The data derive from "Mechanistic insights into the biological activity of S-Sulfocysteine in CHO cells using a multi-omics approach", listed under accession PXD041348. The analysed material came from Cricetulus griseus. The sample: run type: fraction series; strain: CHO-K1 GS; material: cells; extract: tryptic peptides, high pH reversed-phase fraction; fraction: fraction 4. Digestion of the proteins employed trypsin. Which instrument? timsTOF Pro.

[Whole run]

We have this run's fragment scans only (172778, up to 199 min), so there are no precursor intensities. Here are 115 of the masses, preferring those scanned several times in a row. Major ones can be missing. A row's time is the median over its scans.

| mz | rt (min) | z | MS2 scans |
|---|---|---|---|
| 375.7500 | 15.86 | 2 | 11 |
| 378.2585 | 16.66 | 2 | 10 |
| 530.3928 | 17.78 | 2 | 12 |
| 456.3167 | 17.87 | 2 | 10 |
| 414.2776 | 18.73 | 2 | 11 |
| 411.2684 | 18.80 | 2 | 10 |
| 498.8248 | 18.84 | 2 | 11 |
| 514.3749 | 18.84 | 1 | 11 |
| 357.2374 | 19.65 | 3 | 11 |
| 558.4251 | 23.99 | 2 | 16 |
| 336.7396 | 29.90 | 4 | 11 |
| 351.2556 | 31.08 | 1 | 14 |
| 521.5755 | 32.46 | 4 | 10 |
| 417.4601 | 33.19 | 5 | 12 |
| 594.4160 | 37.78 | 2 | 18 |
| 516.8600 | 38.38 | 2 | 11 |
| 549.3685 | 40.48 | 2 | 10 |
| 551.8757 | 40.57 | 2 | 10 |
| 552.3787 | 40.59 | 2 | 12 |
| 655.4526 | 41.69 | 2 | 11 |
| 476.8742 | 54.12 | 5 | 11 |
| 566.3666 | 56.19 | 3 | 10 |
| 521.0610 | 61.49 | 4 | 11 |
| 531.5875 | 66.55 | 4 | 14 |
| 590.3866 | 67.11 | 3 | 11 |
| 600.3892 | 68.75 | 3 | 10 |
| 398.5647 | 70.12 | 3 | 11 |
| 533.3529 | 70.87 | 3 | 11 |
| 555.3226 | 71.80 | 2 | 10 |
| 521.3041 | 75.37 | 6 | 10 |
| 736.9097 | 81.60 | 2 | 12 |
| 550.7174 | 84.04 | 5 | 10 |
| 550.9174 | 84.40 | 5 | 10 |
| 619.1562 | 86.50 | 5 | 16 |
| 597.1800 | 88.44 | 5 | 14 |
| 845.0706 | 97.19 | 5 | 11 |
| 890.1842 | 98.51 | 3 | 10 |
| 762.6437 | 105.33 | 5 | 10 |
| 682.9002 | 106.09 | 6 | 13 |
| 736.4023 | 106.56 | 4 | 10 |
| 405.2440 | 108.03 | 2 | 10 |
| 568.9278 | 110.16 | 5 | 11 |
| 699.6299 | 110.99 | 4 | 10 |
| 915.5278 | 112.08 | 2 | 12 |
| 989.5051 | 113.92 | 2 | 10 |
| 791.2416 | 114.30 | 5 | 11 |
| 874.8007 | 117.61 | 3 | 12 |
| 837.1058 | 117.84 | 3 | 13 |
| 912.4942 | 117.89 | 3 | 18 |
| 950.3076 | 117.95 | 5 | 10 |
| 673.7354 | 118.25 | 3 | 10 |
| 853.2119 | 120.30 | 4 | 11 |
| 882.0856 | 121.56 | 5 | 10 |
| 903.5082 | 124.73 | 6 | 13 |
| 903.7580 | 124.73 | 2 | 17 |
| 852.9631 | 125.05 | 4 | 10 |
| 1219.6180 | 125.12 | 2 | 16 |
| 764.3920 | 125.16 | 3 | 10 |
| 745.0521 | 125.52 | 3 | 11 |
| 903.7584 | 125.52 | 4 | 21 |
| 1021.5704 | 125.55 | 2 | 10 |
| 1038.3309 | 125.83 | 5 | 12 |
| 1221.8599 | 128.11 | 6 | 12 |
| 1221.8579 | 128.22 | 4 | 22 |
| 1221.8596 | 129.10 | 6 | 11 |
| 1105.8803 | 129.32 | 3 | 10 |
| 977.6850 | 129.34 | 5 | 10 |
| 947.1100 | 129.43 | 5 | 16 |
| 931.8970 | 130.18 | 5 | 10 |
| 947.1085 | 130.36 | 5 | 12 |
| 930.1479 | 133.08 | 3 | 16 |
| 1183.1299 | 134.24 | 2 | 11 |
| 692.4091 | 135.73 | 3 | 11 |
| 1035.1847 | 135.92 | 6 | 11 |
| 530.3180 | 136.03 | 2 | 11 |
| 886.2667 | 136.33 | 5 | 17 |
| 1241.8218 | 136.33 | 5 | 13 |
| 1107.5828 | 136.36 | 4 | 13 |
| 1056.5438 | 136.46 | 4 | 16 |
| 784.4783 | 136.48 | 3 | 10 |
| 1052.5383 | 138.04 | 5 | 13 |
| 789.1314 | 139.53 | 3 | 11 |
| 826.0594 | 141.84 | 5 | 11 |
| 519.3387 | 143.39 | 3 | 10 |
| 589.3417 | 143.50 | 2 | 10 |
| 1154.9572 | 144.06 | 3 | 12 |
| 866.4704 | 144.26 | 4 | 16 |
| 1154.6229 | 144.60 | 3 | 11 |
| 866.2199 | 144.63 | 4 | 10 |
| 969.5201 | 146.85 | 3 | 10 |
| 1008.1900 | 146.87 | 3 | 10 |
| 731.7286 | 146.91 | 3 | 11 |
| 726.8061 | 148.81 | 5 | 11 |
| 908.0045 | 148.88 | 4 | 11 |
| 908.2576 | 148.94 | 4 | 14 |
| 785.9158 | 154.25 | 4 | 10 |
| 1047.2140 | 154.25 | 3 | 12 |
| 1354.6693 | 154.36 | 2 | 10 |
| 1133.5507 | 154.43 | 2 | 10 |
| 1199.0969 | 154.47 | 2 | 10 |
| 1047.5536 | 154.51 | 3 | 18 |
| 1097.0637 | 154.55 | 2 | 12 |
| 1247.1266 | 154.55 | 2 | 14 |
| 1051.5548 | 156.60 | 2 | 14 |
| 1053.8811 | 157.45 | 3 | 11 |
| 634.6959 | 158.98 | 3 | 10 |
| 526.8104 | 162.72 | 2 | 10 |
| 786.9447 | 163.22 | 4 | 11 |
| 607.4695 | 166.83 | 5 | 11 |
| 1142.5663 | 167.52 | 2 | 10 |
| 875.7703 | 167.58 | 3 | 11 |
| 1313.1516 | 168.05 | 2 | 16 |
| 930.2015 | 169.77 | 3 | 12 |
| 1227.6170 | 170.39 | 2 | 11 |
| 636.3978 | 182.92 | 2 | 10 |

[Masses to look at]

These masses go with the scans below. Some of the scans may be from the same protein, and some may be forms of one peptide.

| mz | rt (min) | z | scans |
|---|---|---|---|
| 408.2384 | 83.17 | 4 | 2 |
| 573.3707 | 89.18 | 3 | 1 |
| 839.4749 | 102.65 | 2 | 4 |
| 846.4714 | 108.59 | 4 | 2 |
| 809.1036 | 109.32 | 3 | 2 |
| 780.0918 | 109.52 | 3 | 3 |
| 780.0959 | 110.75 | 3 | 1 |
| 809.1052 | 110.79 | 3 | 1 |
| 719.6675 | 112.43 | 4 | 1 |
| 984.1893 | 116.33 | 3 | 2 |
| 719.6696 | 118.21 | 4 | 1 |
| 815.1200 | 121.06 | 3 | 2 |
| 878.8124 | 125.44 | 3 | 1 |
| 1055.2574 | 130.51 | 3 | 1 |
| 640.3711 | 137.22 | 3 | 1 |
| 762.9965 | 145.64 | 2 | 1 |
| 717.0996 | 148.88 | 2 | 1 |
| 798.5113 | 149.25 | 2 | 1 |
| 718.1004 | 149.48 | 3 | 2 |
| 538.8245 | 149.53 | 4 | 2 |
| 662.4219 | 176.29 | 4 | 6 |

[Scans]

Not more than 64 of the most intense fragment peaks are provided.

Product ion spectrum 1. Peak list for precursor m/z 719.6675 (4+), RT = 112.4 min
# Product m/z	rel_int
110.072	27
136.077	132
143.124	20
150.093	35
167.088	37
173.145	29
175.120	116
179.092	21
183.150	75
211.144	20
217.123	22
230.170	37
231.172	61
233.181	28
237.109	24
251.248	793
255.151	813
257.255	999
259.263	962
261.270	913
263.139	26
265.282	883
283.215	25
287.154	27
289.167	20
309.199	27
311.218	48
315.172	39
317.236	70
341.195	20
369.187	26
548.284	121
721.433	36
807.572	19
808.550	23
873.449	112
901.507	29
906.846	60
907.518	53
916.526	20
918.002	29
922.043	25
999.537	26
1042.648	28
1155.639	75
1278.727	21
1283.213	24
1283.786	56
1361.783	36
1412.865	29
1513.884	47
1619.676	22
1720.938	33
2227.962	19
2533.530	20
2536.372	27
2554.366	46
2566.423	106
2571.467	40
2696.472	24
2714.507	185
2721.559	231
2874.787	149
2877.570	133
Best match: (tmtpro)-K(tmtpro)AAYLQETGK(tmtpro)PLDEMLR (highly likely)
From: Annexin (Anxa1, G3I5L3)
Peak annotations: 175.120 (y(1)); 548.284 (y(4)); 873.449 (y(7)); 1720.938 (y(12)); 808.550 (b(2)); 1042.648 (b(4)); 1283.786 (b(6)); 1412.865 (b(7)); 1513.884 (b(8)); 2571.467 (b(15)-17); 136.077 (imm Y)

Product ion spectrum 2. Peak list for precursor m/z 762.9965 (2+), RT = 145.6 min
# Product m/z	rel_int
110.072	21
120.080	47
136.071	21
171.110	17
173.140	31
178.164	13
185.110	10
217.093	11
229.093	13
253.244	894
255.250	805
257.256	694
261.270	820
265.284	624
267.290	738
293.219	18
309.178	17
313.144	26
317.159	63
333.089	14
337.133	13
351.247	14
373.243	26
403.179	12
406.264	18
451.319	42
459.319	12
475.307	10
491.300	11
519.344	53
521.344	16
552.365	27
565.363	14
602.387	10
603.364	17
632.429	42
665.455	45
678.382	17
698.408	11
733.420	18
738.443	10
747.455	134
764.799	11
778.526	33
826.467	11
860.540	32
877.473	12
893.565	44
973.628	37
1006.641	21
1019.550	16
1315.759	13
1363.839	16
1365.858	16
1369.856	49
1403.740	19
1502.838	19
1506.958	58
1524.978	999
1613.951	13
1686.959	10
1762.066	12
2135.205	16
Best match: (tmtpro)-TIIDILTK(tmtpro) (highly likely)
From: Annexin (Anxa1, G3I5L3)
Peak annotations: 451.319 (y(1)); 552.365 (y(2)); 665.455 (y(3)); 778.526 (y(4)); 893.565 (y(5)); 1006.641 (y(6)); 406.264 (b(1)); 519.344 (b(2)); 632.429 (b(3)); 747.455 (b(4)); 860.540 (b(5)); 973.628 (b(6)); 1524.978 (precursor)

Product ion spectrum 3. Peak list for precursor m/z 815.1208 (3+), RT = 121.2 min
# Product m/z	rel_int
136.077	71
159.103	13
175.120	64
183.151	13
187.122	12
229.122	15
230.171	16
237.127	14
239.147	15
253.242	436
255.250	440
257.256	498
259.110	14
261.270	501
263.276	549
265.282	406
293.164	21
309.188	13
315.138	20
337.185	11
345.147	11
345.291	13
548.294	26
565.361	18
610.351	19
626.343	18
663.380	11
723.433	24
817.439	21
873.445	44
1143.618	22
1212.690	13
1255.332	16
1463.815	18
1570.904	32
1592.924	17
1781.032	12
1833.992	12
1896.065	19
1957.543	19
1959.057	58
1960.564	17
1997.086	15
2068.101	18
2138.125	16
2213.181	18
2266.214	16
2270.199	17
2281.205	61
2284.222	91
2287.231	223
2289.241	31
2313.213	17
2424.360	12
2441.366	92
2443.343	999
Compared with scan 1, the neutral mass is about 432.30 Da lighter. Shared peaks include that scan's y(1) and y(7). Shifted by that mass: that scan's b(4) to 610.351 (b(3) here).
Best match: (tmtpro)-AAYLQETGK(tmtpro)PLDEMLR (highly likely)
From: Annexin (Anxa1, G3I5L3)
Peak annotations: 175.120 (y(1)); 873.445 (y(7)); 1463.815 (y(10)); 1833.992 (y(13)); 1997.086 (y(14)); 2068.101 (y(15)); 610.351 (b(3)); 723.433 (b(4)); 1570.904 (b(9)); 1781.032 (b(11)); 1896.065 (b(12)); 2138.125 (b(14)-18); 2443.343 (precursor); 136.077 (imm Y)

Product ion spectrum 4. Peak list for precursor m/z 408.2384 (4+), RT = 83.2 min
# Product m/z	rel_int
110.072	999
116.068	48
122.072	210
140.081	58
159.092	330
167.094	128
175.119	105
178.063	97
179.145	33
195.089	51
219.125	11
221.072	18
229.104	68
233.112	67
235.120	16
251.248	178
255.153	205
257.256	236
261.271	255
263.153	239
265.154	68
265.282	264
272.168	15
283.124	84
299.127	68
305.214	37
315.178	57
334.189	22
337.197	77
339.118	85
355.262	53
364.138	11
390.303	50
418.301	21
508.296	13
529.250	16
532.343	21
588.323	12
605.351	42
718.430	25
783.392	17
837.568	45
Best match: (tmtpro)-LNWGHIPVHPR (almost certain)
From: Basement membrane-specific heparan sulfate proteoglycan core protein (Hspg2, A0A8C2N3A8)
Peak annotations: 175.119 (y(1)); 272.168 (y(2)); 508.296 (y(4)); 605.351 (y(5)); 418.301 (b(1)); 532.343 (b(2)); 718.430 (b(3)); 588.323 (y(5)-17); 390.303 (a(1)); 334.189 (internal PVH); 110.072 (imm H); 159.092 (imm W); 305.214 (cleaved tag)

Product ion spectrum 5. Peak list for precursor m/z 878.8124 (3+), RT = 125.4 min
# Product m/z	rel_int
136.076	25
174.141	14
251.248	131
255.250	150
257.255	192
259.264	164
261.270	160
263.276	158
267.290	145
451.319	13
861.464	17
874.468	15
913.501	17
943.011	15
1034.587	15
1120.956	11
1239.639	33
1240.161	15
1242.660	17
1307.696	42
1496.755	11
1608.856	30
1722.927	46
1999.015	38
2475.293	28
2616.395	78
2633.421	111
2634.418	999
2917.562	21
Best match: (tmtpro)-ITFRPDSADGMLLYNGQK(tmtpro) (highly likely)
From: Basement membrane-specific heparan sulfate proteoglycan core protein (Hspg2, A0A8C2N3A8)
Peak annotations: 451.319 (y(1)); 913.501 (y(5)); 1034.587 (b(6)); 1307.696 (b(9)); 1608.856 (b(12)); 861.464 (b(13)^2); 943.011 (b(14)^2); 1999.015 (b(15)); 1496.755 (y(11)-17); 2634.418 (precursor); 136.076 (imm Y)

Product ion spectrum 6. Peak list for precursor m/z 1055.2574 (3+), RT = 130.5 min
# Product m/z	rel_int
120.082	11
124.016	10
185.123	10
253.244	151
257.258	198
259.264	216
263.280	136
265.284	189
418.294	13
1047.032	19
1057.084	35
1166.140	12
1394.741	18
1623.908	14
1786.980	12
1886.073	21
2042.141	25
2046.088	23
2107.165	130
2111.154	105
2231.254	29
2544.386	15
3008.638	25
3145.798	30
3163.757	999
Best match: (tmtpro)-ISSAK(tmtpro)PSDAGTYVC(cam)LAQNALGK(tmtpro) (about even)
From: Basement membrane-specific heparan sulfate proteoglycan core protein (Hspg2, A0A8C2N3A8), if the peptide is right
Peak annotations: 418.294 (b(1)); 1623.908 (b(11)); 1786.980 (b(12)); 1886.073 (b(13)); 2046.088 (b(14)); 3163.757 (precursor)

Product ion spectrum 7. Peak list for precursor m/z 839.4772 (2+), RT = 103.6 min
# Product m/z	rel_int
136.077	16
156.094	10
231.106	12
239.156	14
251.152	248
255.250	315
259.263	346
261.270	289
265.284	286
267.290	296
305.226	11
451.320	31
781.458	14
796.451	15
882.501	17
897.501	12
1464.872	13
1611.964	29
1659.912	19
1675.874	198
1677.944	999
Best match: (tmtpro)-FSSGITGC(cam)IK(tmtpro) (highly likely)
From: Basement membrane-specific heparan sulfate proteoglycan core protein (Hspg2, A0A8C2N3A8)
Peak annotations: 451.320 (y(1)); 781.458 (y(4)); 882.501 (y(5)); 796.451 (b(5)); 897.501 (b(6)); 1677.944 (precursor)

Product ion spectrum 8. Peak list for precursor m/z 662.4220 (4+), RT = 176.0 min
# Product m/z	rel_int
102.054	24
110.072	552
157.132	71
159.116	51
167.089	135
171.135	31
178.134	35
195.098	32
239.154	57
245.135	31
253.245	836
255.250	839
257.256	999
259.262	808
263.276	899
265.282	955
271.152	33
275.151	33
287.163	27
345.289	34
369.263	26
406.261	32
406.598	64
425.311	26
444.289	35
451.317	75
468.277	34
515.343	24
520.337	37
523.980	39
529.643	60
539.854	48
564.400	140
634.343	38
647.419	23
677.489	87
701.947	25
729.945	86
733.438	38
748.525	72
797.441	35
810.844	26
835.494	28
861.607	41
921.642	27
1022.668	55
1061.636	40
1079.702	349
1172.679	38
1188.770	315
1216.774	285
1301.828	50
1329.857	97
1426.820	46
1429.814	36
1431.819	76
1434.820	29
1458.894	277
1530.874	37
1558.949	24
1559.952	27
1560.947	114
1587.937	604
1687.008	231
Best match: (tmtpro)-K(tmtpro)ALTGHLEEVVLALLK(tmtpro) (almost certain)
From: Annexin (Anxa1, G3I5L3)
Peak annotations: 451.317 (y(1)); 564.400 (y(2)); 677.489 (y(3)); 748.525 (y(4)); 861.607 (y(5)); 1188.770 (y(8)); 369.263 (b(1)^2); 921.642 (b(3)); 1022.668 (b(4)); 1079.702 (b(5)); 1216.774 (b(6)); 406.261 (b(6)^3); 1329.857 (b(7)); 1458.894 (b(8)); 729.945 (b(8)^2); 1587.937 (b(9)); 1687.008 (b(10)); 835.494 (b(10)-17^2); 1559.952 (a(9)); 102.054 (imm E); 110.072 (imm H)

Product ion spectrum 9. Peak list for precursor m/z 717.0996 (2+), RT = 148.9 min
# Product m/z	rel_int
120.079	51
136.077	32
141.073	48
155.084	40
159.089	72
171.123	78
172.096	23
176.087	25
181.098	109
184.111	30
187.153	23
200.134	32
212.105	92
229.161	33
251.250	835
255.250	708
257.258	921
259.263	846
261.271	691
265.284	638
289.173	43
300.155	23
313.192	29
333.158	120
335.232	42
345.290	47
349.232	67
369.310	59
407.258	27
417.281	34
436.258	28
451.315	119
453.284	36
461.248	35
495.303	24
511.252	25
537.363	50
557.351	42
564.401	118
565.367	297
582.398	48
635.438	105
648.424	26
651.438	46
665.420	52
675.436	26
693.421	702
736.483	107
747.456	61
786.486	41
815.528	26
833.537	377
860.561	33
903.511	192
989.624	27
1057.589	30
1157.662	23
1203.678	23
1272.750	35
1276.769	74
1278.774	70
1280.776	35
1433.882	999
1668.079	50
Best match: no confident match

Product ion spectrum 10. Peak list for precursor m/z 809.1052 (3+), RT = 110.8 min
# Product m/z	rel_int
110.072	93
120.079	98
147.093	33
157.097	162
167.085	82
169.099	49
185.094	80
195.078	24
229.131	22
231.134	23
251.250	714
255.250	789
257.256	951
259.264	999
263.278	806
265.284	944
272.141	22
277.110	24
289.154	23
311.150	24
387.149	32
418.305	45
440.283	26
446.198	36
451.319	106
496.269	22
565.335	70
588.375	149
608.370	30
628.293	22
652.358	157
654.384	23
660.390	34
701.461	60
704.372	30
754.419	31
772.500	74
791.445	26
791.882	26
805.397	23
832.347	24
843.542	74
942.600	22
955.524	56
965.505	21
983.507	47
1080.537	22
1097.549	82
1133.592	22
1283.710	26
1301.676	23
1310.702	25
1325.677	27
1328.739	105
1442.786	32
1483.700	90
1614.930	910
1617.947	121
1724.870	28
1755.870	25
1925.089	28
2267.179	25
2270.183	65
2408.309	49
Best match: (tmtpro)-SPYPSFNPSSDVAALHK(tmtpro) (highly likely)
From: Annexin (Anxa1, G3I5L3)
Peak annotations: 451.319 (y(1)); 588.375 (y(2)); 701.461 (y(3)); 772.500 (y(4)); 843.542 (y(5)); 942.600 (y(6)); 1328.739 (y(10)); 1442.786 (y(11)); 652.358 (b(3)); 983.507 (b(6)); 1097.549 (b(7)); 1483.700 (b(11)); 965.505 (b(6)-18); 1080.537 (b(7)-17); 110.072 (imm H); 120.079 (imm F)

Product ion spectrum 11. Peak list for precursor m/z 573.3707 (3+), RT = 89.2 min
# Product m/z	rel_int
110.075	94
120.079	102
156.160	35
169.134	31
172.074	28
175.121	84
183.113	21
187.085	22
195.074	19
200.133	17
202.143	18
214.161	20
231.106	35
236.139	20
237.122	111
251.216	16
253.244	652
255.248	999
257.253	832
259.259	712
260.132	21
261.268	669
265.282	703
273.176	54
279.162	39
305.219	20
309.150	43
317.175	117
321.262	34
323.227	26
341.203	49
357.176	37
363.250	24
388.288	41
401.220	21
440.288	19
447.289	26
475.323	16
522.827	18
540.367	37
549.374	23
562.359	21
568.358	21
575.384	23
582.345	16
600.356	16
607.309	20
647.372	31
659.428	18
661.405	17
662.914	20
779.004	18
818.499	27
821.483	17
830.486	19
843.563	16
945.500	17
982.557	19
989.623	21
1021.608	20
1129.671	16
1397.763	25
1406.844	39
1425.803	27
Best match: (tmtpro)-LGTPVK(tmtpro)LEPR (less likely)
From: Basement membrane-specific heparan sulfate proteoglycan core protein (Hspg2, A0A8C2N3A8), if the peptide is right
Peak annotations: 175.121 (y(1)); 401.220 (y(3)); 475.323 (b(2)); 659.428 (b(7)^2)

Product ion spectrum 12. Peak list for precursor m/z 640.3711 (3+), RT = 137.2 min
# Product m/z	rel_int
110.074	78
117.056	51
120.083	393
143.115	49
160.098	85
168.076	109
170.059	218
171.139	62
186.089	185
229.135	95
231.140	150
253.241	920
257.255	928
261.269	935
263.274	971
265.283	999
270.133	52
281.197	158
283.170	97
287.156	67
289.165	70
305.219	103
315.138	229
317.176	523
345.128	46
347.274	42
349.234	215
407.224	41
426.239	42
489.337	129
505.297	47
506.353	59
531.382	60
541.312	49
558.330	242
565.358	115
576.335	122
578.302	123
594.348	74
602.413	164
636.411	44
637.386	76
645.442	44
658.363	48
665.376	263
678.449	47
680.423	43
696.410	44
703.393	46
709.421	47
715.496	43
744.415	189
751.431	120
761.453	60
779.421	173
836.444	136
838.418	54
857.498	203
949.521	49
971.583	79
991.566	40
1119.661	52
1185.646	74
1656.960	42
Best match: (tmtpro)-TSTANGLLLWQGVVR (highly likely)
From: Basement membrane-specific heparan sulfate proteoglycan core protein (Hspg2, A0A8C2N3A8)
Peak annotations: 558.330 (y(5)); 744.415 (y(6)); 857.498 (y(7)); 594.348 (b(3)); 665.376 (b(4)); 779.421 (b(5)); 836.444 (b(6)); 949.521 (b(7)); 541.312 (y(5)-17); 576.335 (b(3)-18); 637.386 (a(4)); 751.431 (a(5))

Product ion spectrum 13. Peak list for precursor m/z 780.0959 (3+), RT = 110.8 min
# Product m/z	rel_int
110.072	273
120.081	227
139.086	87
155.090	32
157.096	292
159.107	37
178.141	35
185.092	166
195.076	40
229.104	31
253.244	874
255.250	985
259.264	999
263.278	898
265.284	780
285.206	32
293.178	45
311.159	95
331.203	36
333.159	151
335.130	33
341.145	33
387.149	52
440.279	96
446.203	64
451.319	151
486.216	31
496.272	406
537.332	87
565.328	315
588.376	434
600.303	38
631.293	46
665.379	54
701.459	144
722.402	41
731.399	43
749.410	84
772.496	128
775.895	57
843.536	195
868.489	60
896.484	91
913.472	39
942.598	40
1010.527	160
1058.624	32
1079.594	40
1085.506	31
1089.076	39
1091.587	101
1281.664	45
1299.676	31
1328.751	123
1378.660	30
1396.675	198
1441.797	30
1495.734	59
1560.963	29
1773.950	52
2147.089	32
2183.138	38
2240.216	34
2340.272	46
Compared with scan 10, the neutral mass is about 87.03 Da lighter. Recurring here: scan 10's y(1), y(2), y(3), y(4), y(5), y(6) and y(10). Shifted by that mass: that scan's b(3) to 565.328 (b(2) here), b(6) to 896.484 (b(5) here), b(7) to 1010.527 (b(6) here), b(11) to 1396.675 (b(10) here).
Best match: (tmtpro)-PYPSFNPSSDVAALHK(tmtpro) (almost certain)
From: Annexin (Anxa1, G3I5L3)
Peak annotations: 451.319 (y(1)); 588.376 (y(2)); 701.459 (y(3)); 772.496 (y(4)); 843.536 (y(5)); 942.598 (y(6)); 1328.751 (y(10)); 1773.950 (y(14)); 565.328 (b(2)); 749.410 (b(4)); 896.484 (b(5)); 1010.527 (b(6)); 1281.664 (b(9)); 1396.675 (b(10)); 1495.734 (b(11)); 731.399 (b(4)-18); 1378.660 (b(10)-18); 537.332 (a(2)); 868.489 (a(5)); 387.149 (internal PSSD); 446.203 (internal PSFN); 486.216 (internal PSSDV); 110.072 (imm H); 120.081 (imm F)

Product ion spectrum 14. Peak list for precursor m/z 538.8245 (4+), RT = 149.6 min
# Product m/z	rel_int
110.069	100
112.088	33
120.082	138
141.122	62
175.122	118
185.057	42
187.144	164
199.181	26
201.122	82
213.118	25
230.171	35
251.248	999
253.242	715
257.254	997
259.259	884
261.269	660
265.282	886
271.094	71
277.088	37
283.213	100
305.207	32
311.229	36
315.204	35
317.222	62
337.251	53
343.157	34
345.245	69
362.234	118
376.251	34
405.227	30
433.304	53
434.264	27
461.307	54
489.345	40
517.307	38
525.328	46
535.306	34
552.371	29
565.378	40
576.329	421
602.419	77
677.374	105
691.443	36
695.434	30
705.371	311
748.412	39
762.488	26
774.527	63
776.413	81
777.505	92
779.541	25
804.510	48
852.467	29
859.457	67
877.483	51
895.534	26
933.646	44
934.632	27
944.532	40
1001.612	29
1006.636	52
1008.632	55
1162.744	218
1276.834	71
Best match: (tmtpro)-GVDEATIIDILTK(tmtpro)R (almost certain)
From: Annexin (Anxa1, G3I5L3)
Peak annotations: 934.632 (y(5)); 525.328 (y(6)^2); 1162.744 (y(7)); 362.234 (b(1)); 461.307 (b(2)); 576.329 (b(3)); 705.371 (b(4)); 776.413 (b(5)); 691.443 (y(3)-17); 433.304 (a(2)); 677.374 (a(4)); 748.412 (a(5)); 112.088 (imm R-17)

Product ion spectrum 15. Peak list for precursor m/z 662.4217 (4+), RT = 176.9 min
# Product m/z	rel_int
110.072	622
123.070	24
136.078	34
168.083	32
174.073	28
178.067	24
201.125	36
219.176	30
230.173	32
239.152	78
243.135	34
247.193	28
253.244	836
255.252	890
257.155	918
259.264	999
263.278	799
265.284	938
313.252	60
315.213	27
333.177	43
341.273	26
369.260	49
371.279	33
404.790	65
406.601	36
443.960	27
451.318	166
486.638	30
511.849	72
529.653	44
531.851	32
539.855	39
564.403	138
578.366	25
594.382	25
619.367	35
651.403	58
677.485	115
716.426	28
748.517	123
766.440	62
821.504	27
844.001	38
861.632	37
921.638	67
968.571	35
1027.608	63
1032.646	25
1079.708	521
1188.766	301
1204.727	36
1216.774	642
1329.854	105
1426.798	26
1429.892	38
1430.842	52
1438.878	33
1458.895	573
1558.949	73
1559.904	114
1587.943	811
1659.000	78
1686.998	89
Same precursor as scan 8. Recurring here: scan 8's b(8), b(9), b(10), y(1), y(2), y(3), y(4) and y(8).
Best match: (tmtpro)-K(tmtpro)ALTGHLEEVVLALLK(tmtpro) (almost certain)
From: Annexin (Anxa1, G3I5L3)
Peak annotations: 451.318 (y(1)); 564.403 (y(2)); 677.485 (y(3)); 748.517 (y(4)); 1188.766 (y(8)); 369.260 (b(1)^2); 921.638 (b(3)); 511.849 (b(4)^2); 1079.708 (b(5)); 1216.774 (b(6)); 1329.854 (b(7)); 443.960 (b(7)^3); 1458.895 (b(8)); 1587.943 (b(9)); 1686.998 (b(10)); 844.001 (b(10)^2); 531.851 (b(5)-17^2); 1659.000 (a(10)); 110.072 (imm H)

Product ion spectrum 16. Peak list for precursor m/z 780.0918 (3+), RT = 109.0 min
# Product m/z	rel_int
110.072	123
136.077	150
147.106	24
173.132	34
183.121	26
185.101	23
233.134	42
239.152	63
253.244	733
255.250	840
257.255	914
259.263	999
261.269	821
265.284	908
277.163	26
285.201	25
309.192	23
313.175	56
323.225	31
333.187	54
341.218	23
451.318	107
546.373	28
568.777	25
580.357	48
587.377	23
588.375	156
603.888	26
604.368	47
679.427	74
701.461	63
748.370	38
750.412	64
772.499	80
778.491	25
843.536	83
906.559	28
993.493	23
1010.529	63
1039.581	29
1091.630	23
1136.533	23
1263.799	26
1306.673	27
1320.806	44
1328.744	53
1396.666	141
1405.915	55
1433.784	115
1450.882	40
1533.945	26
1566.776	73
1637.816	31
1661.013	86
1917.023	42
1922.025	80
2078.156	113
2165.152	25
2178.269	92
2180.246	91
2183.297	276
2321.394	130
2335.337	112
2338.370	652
Same precursor as scan 13, but 2 min earlier. The peaks in common include that scan's b(6), b(10), y(1), y(2), y(3), y(4), y(5) and y(10).
Best match: (tmtpro)-PYPSFNPSSDVAALHK(tmtpro) (highly likely)
From: Annexin (Anxa1, G3I5L3)
Peak annotations: 451.318 (y(1)); 588.375 (y(2)); 701.461 (y(3)); 772.499 (y(4)); 843.536 (y(5)); 1328.744 (y(10)); 1010.529 (b(6)); 1396.666 (b(10)); 1566.776 (b(12)); 1637.816 (b(13)); 993.493 (b(6)-17); 110.072 (imm H); 136.077 (imm Y)

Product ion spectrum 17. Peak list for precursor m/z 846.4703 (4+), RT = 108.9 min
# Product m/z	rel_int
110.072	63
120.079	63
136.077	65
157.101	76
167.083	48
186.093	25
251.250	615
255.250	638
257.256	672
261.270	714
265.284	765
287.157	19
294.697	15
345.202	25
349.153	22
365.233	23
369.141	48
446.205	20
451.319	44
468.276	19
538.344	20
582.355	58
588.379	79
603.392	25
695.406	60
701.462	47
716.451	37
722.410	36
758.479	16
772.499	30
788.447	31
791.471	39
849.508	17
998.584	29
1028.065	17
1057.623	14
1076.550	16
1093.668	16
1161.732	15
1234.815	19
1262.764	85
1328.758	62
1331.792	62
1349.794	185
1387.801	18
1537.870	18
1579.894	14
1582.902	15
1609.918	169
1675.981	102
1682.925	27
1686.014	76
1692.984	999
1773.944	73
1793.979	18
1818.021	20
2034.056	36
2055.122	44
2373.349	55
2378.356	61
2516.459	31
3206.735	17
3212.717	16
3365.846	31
Against scan 10, the neutral mass is about 957.56 Da heavier. Recurring here: that scan's y(1), y(2), y(3), y(4) and y(10). Moved by the same mass: that scan's b(3) to 1609.918 (b(11) here), b(7) to 2055.122 (b(15) here).
Best match: (tmtpro)-K(tmtpro)GGPGSAVSPYPSFNPSSDVAALHK(tmtpro) (highly likely)
From: Annexin (Anxa1, G3I5L3)
Peak annotations: 451.319 (y(1)); 588.379 (y(2)); 294.697 (y(2)^2); 701.462 (y(3)); 772.499 (y(4)); 1057.623 (y(7)); 1328.758 (y(10)); 1773.944 (y(14)); 2034.056 (y(16)); 582.355 (b(7)^2); 1262.764 (b(8)); 1349.794 (b(9)); 1609.918 (b(11)); 1793.979 (b(13)); 2055.122 (b(15)); 1028.065 (b(15)^2); 1331.792 (b(9)-18); 110.072 (imm H); 120.079 (imm F); 136.077 (imm Y)

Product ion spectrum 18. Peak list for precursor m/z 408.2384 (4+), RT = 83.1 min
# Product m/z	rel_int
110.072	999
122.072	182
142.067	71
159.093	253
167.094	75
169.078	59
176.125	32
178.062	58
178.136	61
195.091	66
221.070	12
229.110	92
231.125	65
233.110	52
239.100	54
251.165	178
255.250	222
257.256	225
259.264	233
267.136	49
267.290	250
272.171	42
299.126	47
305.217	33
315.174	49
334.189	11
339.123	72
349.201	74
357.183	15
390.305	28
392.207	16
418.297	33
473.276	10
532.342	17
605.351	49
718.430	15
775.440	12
Same precursor as scan 4 and at about the same time. Recurring here: that scan's b(1), b(2), y(2) and y(5).
Best match: (tmtpro)-LNWGHIPVHPR (almost certain)
From: Basement membrane-specific heparan sulfate proteoglycan core protein (Hspg2, A0A8C2N3A8)
Peak annotations: 272.171 (y(2)); 605.351 (y(5)); 418.297 (b(1)); 532.342 (b(2)); 775.440 (b(4)); 392.207 (y(3)-17); 390.305 (a(1)); 334.189 (internal PVH); 110.072 (imm H); 159.093 (imm W)

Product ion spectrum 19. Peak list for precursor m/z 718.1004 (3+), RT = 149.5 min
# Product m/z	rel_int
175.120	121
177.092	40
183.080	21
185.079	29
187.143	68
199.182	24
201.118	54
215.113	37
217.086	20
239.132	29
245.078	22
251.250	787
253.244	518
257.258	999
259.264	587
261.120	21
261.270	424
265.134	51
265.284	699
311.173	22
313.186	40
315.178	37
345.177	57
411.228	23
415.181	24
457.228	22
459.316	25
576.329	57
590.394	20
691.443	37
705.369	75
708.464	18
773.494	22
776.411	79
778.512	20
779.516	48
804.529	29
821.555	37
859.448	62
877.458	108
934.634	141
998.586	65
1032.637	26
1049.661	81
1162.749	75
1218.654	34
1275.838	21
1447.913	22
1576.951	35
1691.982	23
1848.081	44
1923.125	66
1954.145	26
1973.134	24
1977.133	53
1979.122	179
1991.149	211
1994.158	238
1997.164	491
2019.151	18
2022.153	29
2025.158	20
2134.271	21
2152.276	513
Same neutral mass as scan 14, in a different charge state and at about the same time. Recurring here: that scan's b(3), b(4), b(5), y(5) and y(7).
Best match: (tmtpro)-GVDEATIIDILTK(tmtpro)R (highly likely)
From: Annexin (Anxa1, G3I5L3)
Peak annotations: 175.120 (y(1)); 708.464 (y(3)); 821.555 (y(4)); 934.634 (y(5)); 1049.661 (y(6)); 1162.749 (y(7)); 1275.838 (y(8)); 1447.913 (y(10)); 1576.951 (y(11)); 1691.982 (y(12)); 576.329 (b(3)); 705.369 (b(4)); 776.411 (b(5)); 877.458 (b(6)); 1218.654 (b(9)); 590.394 (y(2)-17); 691.443 (y(3)-17); 804.529 (y(4)-17); 459.316 (y(5)-17^2); 1032.637 (y(6)-17); 859.448 (b(6)-18); 2152.276 (precursor)

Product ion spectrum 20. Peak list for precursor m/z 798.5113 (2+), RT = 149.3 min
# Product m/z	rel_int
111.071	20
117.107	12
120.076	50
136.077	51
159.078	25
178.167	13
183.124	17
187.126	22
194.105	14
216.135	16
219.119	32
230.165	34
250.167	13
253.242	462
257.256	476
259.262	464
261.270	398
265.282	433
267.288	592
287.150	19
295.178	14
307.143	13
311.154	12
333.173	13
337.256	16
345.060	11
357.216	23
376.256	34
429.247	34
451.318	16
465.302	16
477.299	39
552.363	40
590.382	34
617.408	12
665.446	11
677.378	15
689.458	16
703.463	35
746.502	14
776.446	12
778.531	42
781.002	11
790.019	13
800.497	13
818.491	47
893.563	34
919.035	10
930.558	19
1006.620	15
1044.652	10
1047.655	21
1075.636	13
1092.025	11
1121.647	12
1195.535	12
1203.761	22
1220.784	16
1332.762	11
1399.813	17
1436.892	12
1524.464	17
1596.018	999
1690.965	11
Relative to scan 2, the neutral mass is about 71.03 Da heavier. The peaks in common include scan 2's y(1), y(2), y(3), y(4) and y(5). Shifted by that mass: scan 2's b(1) to 477.299 (b(2) here), b(2) to 590.382 (b(3) here), b(3) to 703.463 (b(4) here), b(4) to 818.491 (b(5) here), b(6) to 1044.652 (b(7) here).
Best match: (tmtpro)-ATIIDILTK(tmtpro) (highly likely)
From: Annexin (Anxa1, G3I5L3)
Peak annotations: 451.318 (y(1)); 552.363 (y(2)); 665.446 (y(3)); 778.531 (y(4)); 893.563 (y(5)); 1220.784 (y(8)); 376.256 (b(1)); 477.299 (b(2)); 590.382 (b(3)); 703.463 (b(4)); 818.491 (b(5)); 1044.652 (b(7)); 1203.761 (y(8)-17); 800.497 (b(5)-18); 1596.018 (precursor)

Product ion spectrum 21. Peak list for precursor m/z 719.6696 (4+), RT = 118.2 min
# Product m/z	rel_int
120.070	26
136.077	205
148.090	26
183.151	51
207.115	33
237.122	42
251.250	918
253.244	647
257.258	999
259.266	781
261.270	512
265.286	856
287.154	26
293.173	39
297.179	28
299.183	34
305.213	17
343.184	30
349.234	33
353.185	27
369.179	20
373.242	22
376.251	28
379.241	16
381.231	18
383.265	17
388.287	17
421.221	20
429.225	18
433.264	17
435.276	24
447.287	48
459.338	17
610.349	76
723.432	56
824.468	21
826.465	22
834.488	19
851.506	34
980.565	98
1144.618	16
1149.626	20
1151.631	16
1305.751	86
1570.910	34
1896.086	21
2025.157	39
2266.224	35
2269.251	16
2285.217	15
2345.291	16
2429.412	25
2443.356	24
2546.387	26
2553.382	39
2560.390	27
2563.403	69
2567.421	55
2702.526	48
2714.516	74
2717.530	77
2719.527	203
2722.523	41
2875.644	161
Against scan 3, the neutral mass is about 432.31 Da heavier. Recurring here: scan 3's b(3), b(4), b(9) and b(12). Moved by the same mass: scan 3's y(7) to 1305.751 (y(8) here), y(14) to 2429.412 (y(15) here).
Best match: (tmtpro)-AAYLQETGK(tmtpro)PLDEMLRK(tmtpro) (highly likely)
From: Annexin (Anxa1, G3I5L3)
Peak annotations: 1305.751 (y(8)); 2025.157 (y(12)); 2429.412 (y(15)); 376.251 (b(1)); 447.287 (b(2)); 610.349 (b(3)); 723.432 (b(4)); 851.506 (b(5)); 1570.910 (b(9)); 834.488 (b(10)^2); 1896.086 (b(12)); 2269.251 (b(15)); 2875.644 (precursor); 136.077 (imm Y); 305.213 (cleaved tag)

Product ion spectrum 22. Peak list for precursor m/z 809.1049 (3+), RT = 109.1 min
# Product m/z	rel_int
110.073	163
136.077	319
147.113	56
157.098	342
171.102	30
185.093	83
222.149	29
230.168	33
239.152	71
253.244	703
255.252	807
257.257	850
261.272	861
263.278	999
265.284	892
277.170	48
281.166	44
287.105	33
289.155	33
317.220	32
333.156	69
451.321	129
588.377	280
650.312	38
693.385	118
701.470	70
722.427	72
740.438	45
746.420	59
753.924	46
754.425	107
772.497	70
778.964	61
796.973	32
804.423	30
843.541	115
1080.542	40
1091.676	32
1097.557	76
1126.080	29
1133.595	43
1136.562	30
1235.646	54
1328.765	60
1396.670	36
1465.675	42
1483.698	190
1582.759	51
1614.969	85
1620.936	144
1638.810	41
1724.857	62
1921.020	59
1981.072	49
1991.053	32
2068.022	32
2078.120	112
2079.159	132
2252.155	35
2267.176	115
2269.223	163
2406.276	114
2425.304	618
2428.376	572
Same precursor as scan 10, but 2 min earlier. Recurring here: scan 10's b(7), b(11), y(1), y(2), y(3), y(4), y(5) and y(10).
Best match: (tmtpro)-SPYPSFNPSSDVAALHK(tmtpro) (highly likely)
From: Annexin (Anxa1, G3I5L3)
Peak annotations: 451.321 (y(1)); 588.377 (y(2)); 701.470 (y(3)); 772.497 (y(4)); 843.541 (y(5)); 1328.765 (y(10)); 1097.557 (b(7)); 1483.698 (b(11)); 1582.759 (b(12)); 1724.857 (b(14)); 1080.542 (b(7)-17); 1465.675 (b(11)-18); 2425.304 (precursor); 110.073 (imm H); 136.077 (imm Y)

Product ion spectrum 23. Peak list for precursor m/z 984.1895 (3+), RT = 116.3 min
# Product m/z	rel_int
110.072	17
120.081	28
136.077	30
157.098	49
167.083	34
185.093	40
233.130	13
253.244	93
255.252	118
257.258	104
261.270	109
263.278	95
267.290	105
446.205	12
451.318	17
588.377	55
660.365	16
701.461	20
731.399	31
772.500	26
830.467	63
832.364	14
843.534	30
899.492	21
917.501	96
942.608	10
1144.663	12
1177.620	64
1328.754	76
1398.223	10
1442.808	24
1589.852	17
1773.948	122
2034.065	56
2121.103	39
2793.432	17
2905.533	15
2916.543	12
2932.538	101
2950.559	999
Relative to scan 17, the neutral mass is about 432.31 Da lighter. Shared peaks include that scan's y(1), y(2), y(3), y(4), y(10), y(14) and y(16). Moved by the same mass: that scan's b(8) to 830.467 (b(7) here), b(9) to 917.501 (b(8) here), b(11) to 1177.620 (b(10) here).
Best match: (tmtpro)-GGPGSAVSPYPSFNPSSDVAALHK(tmtpro) (almost certain)
From: Annexin (Anxa1, G3I5L3)
Peak annotations: 451.318 (y(1)); 588.377 (y(2)); 701.461 (y(3)); 772.500 (y(4)); 843.534 (y(5)); 942.608 (y(6)); 1144.663 (y(8)); 1328.754 (y(10)); 1442.808 (y(11)); 1589.852 (y(12)); 1773.948 (y(14)); 2034.065 (y(16)); 2121.103 (y(17)); 660.365 (b(5)); 731.399 (b(6)); 830.467 (b(7)); 917.501 (b(8)); 1177.620 (b(10)); 899.492 (b(8)-18); 2950.559 (precursor); 446.205 (internal PSFN); 110.072 (imm H); 120.081 (imm F); 136.077 (imm Y)

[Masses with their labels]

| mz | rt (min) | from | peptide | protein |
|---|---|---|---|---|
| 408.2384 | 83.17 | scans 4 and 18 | (tmtpro)-LNWGHIPVHPR | Hspg2 |
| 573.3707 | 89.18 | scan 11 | (tmtpro)-LGTPVK(tmtpro)LEPR (only a guess) | Hspg2, if the peptide is right |
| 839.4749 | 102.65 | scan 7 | (tmtpro)-FSSGITGC(cam)IK(tmtpro) | Hspg2 |
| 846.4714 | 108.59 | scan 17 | (tmtpro)-K(tmtpro)GGPGSAVSPYPSFNPSSDVAALHK(tmtpro) | Anxa1 |
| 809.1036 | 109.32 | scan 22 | (tmtpro)-SPYPSFNPSSDVAALHK(tmtpro) | Anxa1 |
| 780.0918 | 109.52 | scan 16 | (tmtpro)-PYPSFNPSSDVAALHK(tmtpro) | Anxa1 |
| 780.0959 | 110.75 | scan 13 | (tmtpro)-PYPSFNPSSDVAALHK(tmtpro) | Anxa1 |
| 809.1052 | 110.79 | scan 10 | (tmtpro)-SPYPSFNPSSDVAALHK(tmtpro) | Anxa1 |
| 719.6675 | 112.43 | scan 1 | (tmtpro)-K(tmtpro)AAYLQETGK(tmtpro)PLDEMLR | Anxa1 |
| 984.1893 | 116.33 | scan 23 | (tmtpro)-GGPGSAVSPYPSFNPSSDVAALHK(tmtpro) | Anxa1 |
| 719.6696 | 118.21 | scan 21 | (tmtpro)-AAYLQETGK(tmtpro)PLDEMLRK(tmtpro) | Anxa1 |
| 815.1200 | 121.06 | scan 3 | (tmtpro)-AAYLQETGK(tmtpro)PLDEMLR | Anxa1 |
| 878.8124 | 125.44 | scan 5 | (tmtpro)-ITFRPDSADGMLLYNGQK(tmtpro) | Hspg2 |
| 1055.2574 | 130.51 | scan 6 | (tmtpro)-ISSAK(tmtpro)PSDAGTYVC(cam)LAQNALGK(tmtpro) (uncertain) | Hspg2, if the peptide is right |
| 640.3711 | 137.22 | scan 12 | (tmtpro)-TSTANGLLLWQGVVR | Hspg2 |
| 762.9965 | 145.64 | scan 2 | (tmtpro)-TIIDILTK(tmtpro) | Anxa1 |
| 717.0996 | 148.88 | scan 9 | unknown | - |
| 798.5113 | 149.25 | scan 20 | (tmtpro)-ATIIDILTK(tmtpro) | Anxa1 |
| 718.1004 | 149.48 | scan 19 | (tmtpro)-GVDEATIIDILTK(tmtpro)R | Anxa1 |
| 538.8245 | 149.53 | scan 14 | (tmtpro)-GVDEATIIDILTK(tmtpro)R | Anxa1 |
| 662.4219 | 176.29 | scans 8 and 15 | (tmtpro)-K(tmtpro)ALTGHLEEVVLALLK(tmtpro) | Anxa1 |

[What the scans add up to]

- Scans 1, 2, 3, 8, 10, 13, 14, 15, 16, 17, 19, 20, 21, 22 and 23: 11 peptides of Annexin (Anxa1, G3I5L3). These scans cover residues 29-53, 59-72 and 81-113 of its 346 residues.
- Scans 4, 5, 7, 12 and 18: 4 peptides of Basement membrane-specific heparan sulfate proteoglycan core protein (Hspg2, A0A8C2N3A8). These scans cover residues 442-452, 3688-3705, 4234-4248 and 4345-4354 of its 4388 residues. Scans 6 and 11 may belong here too.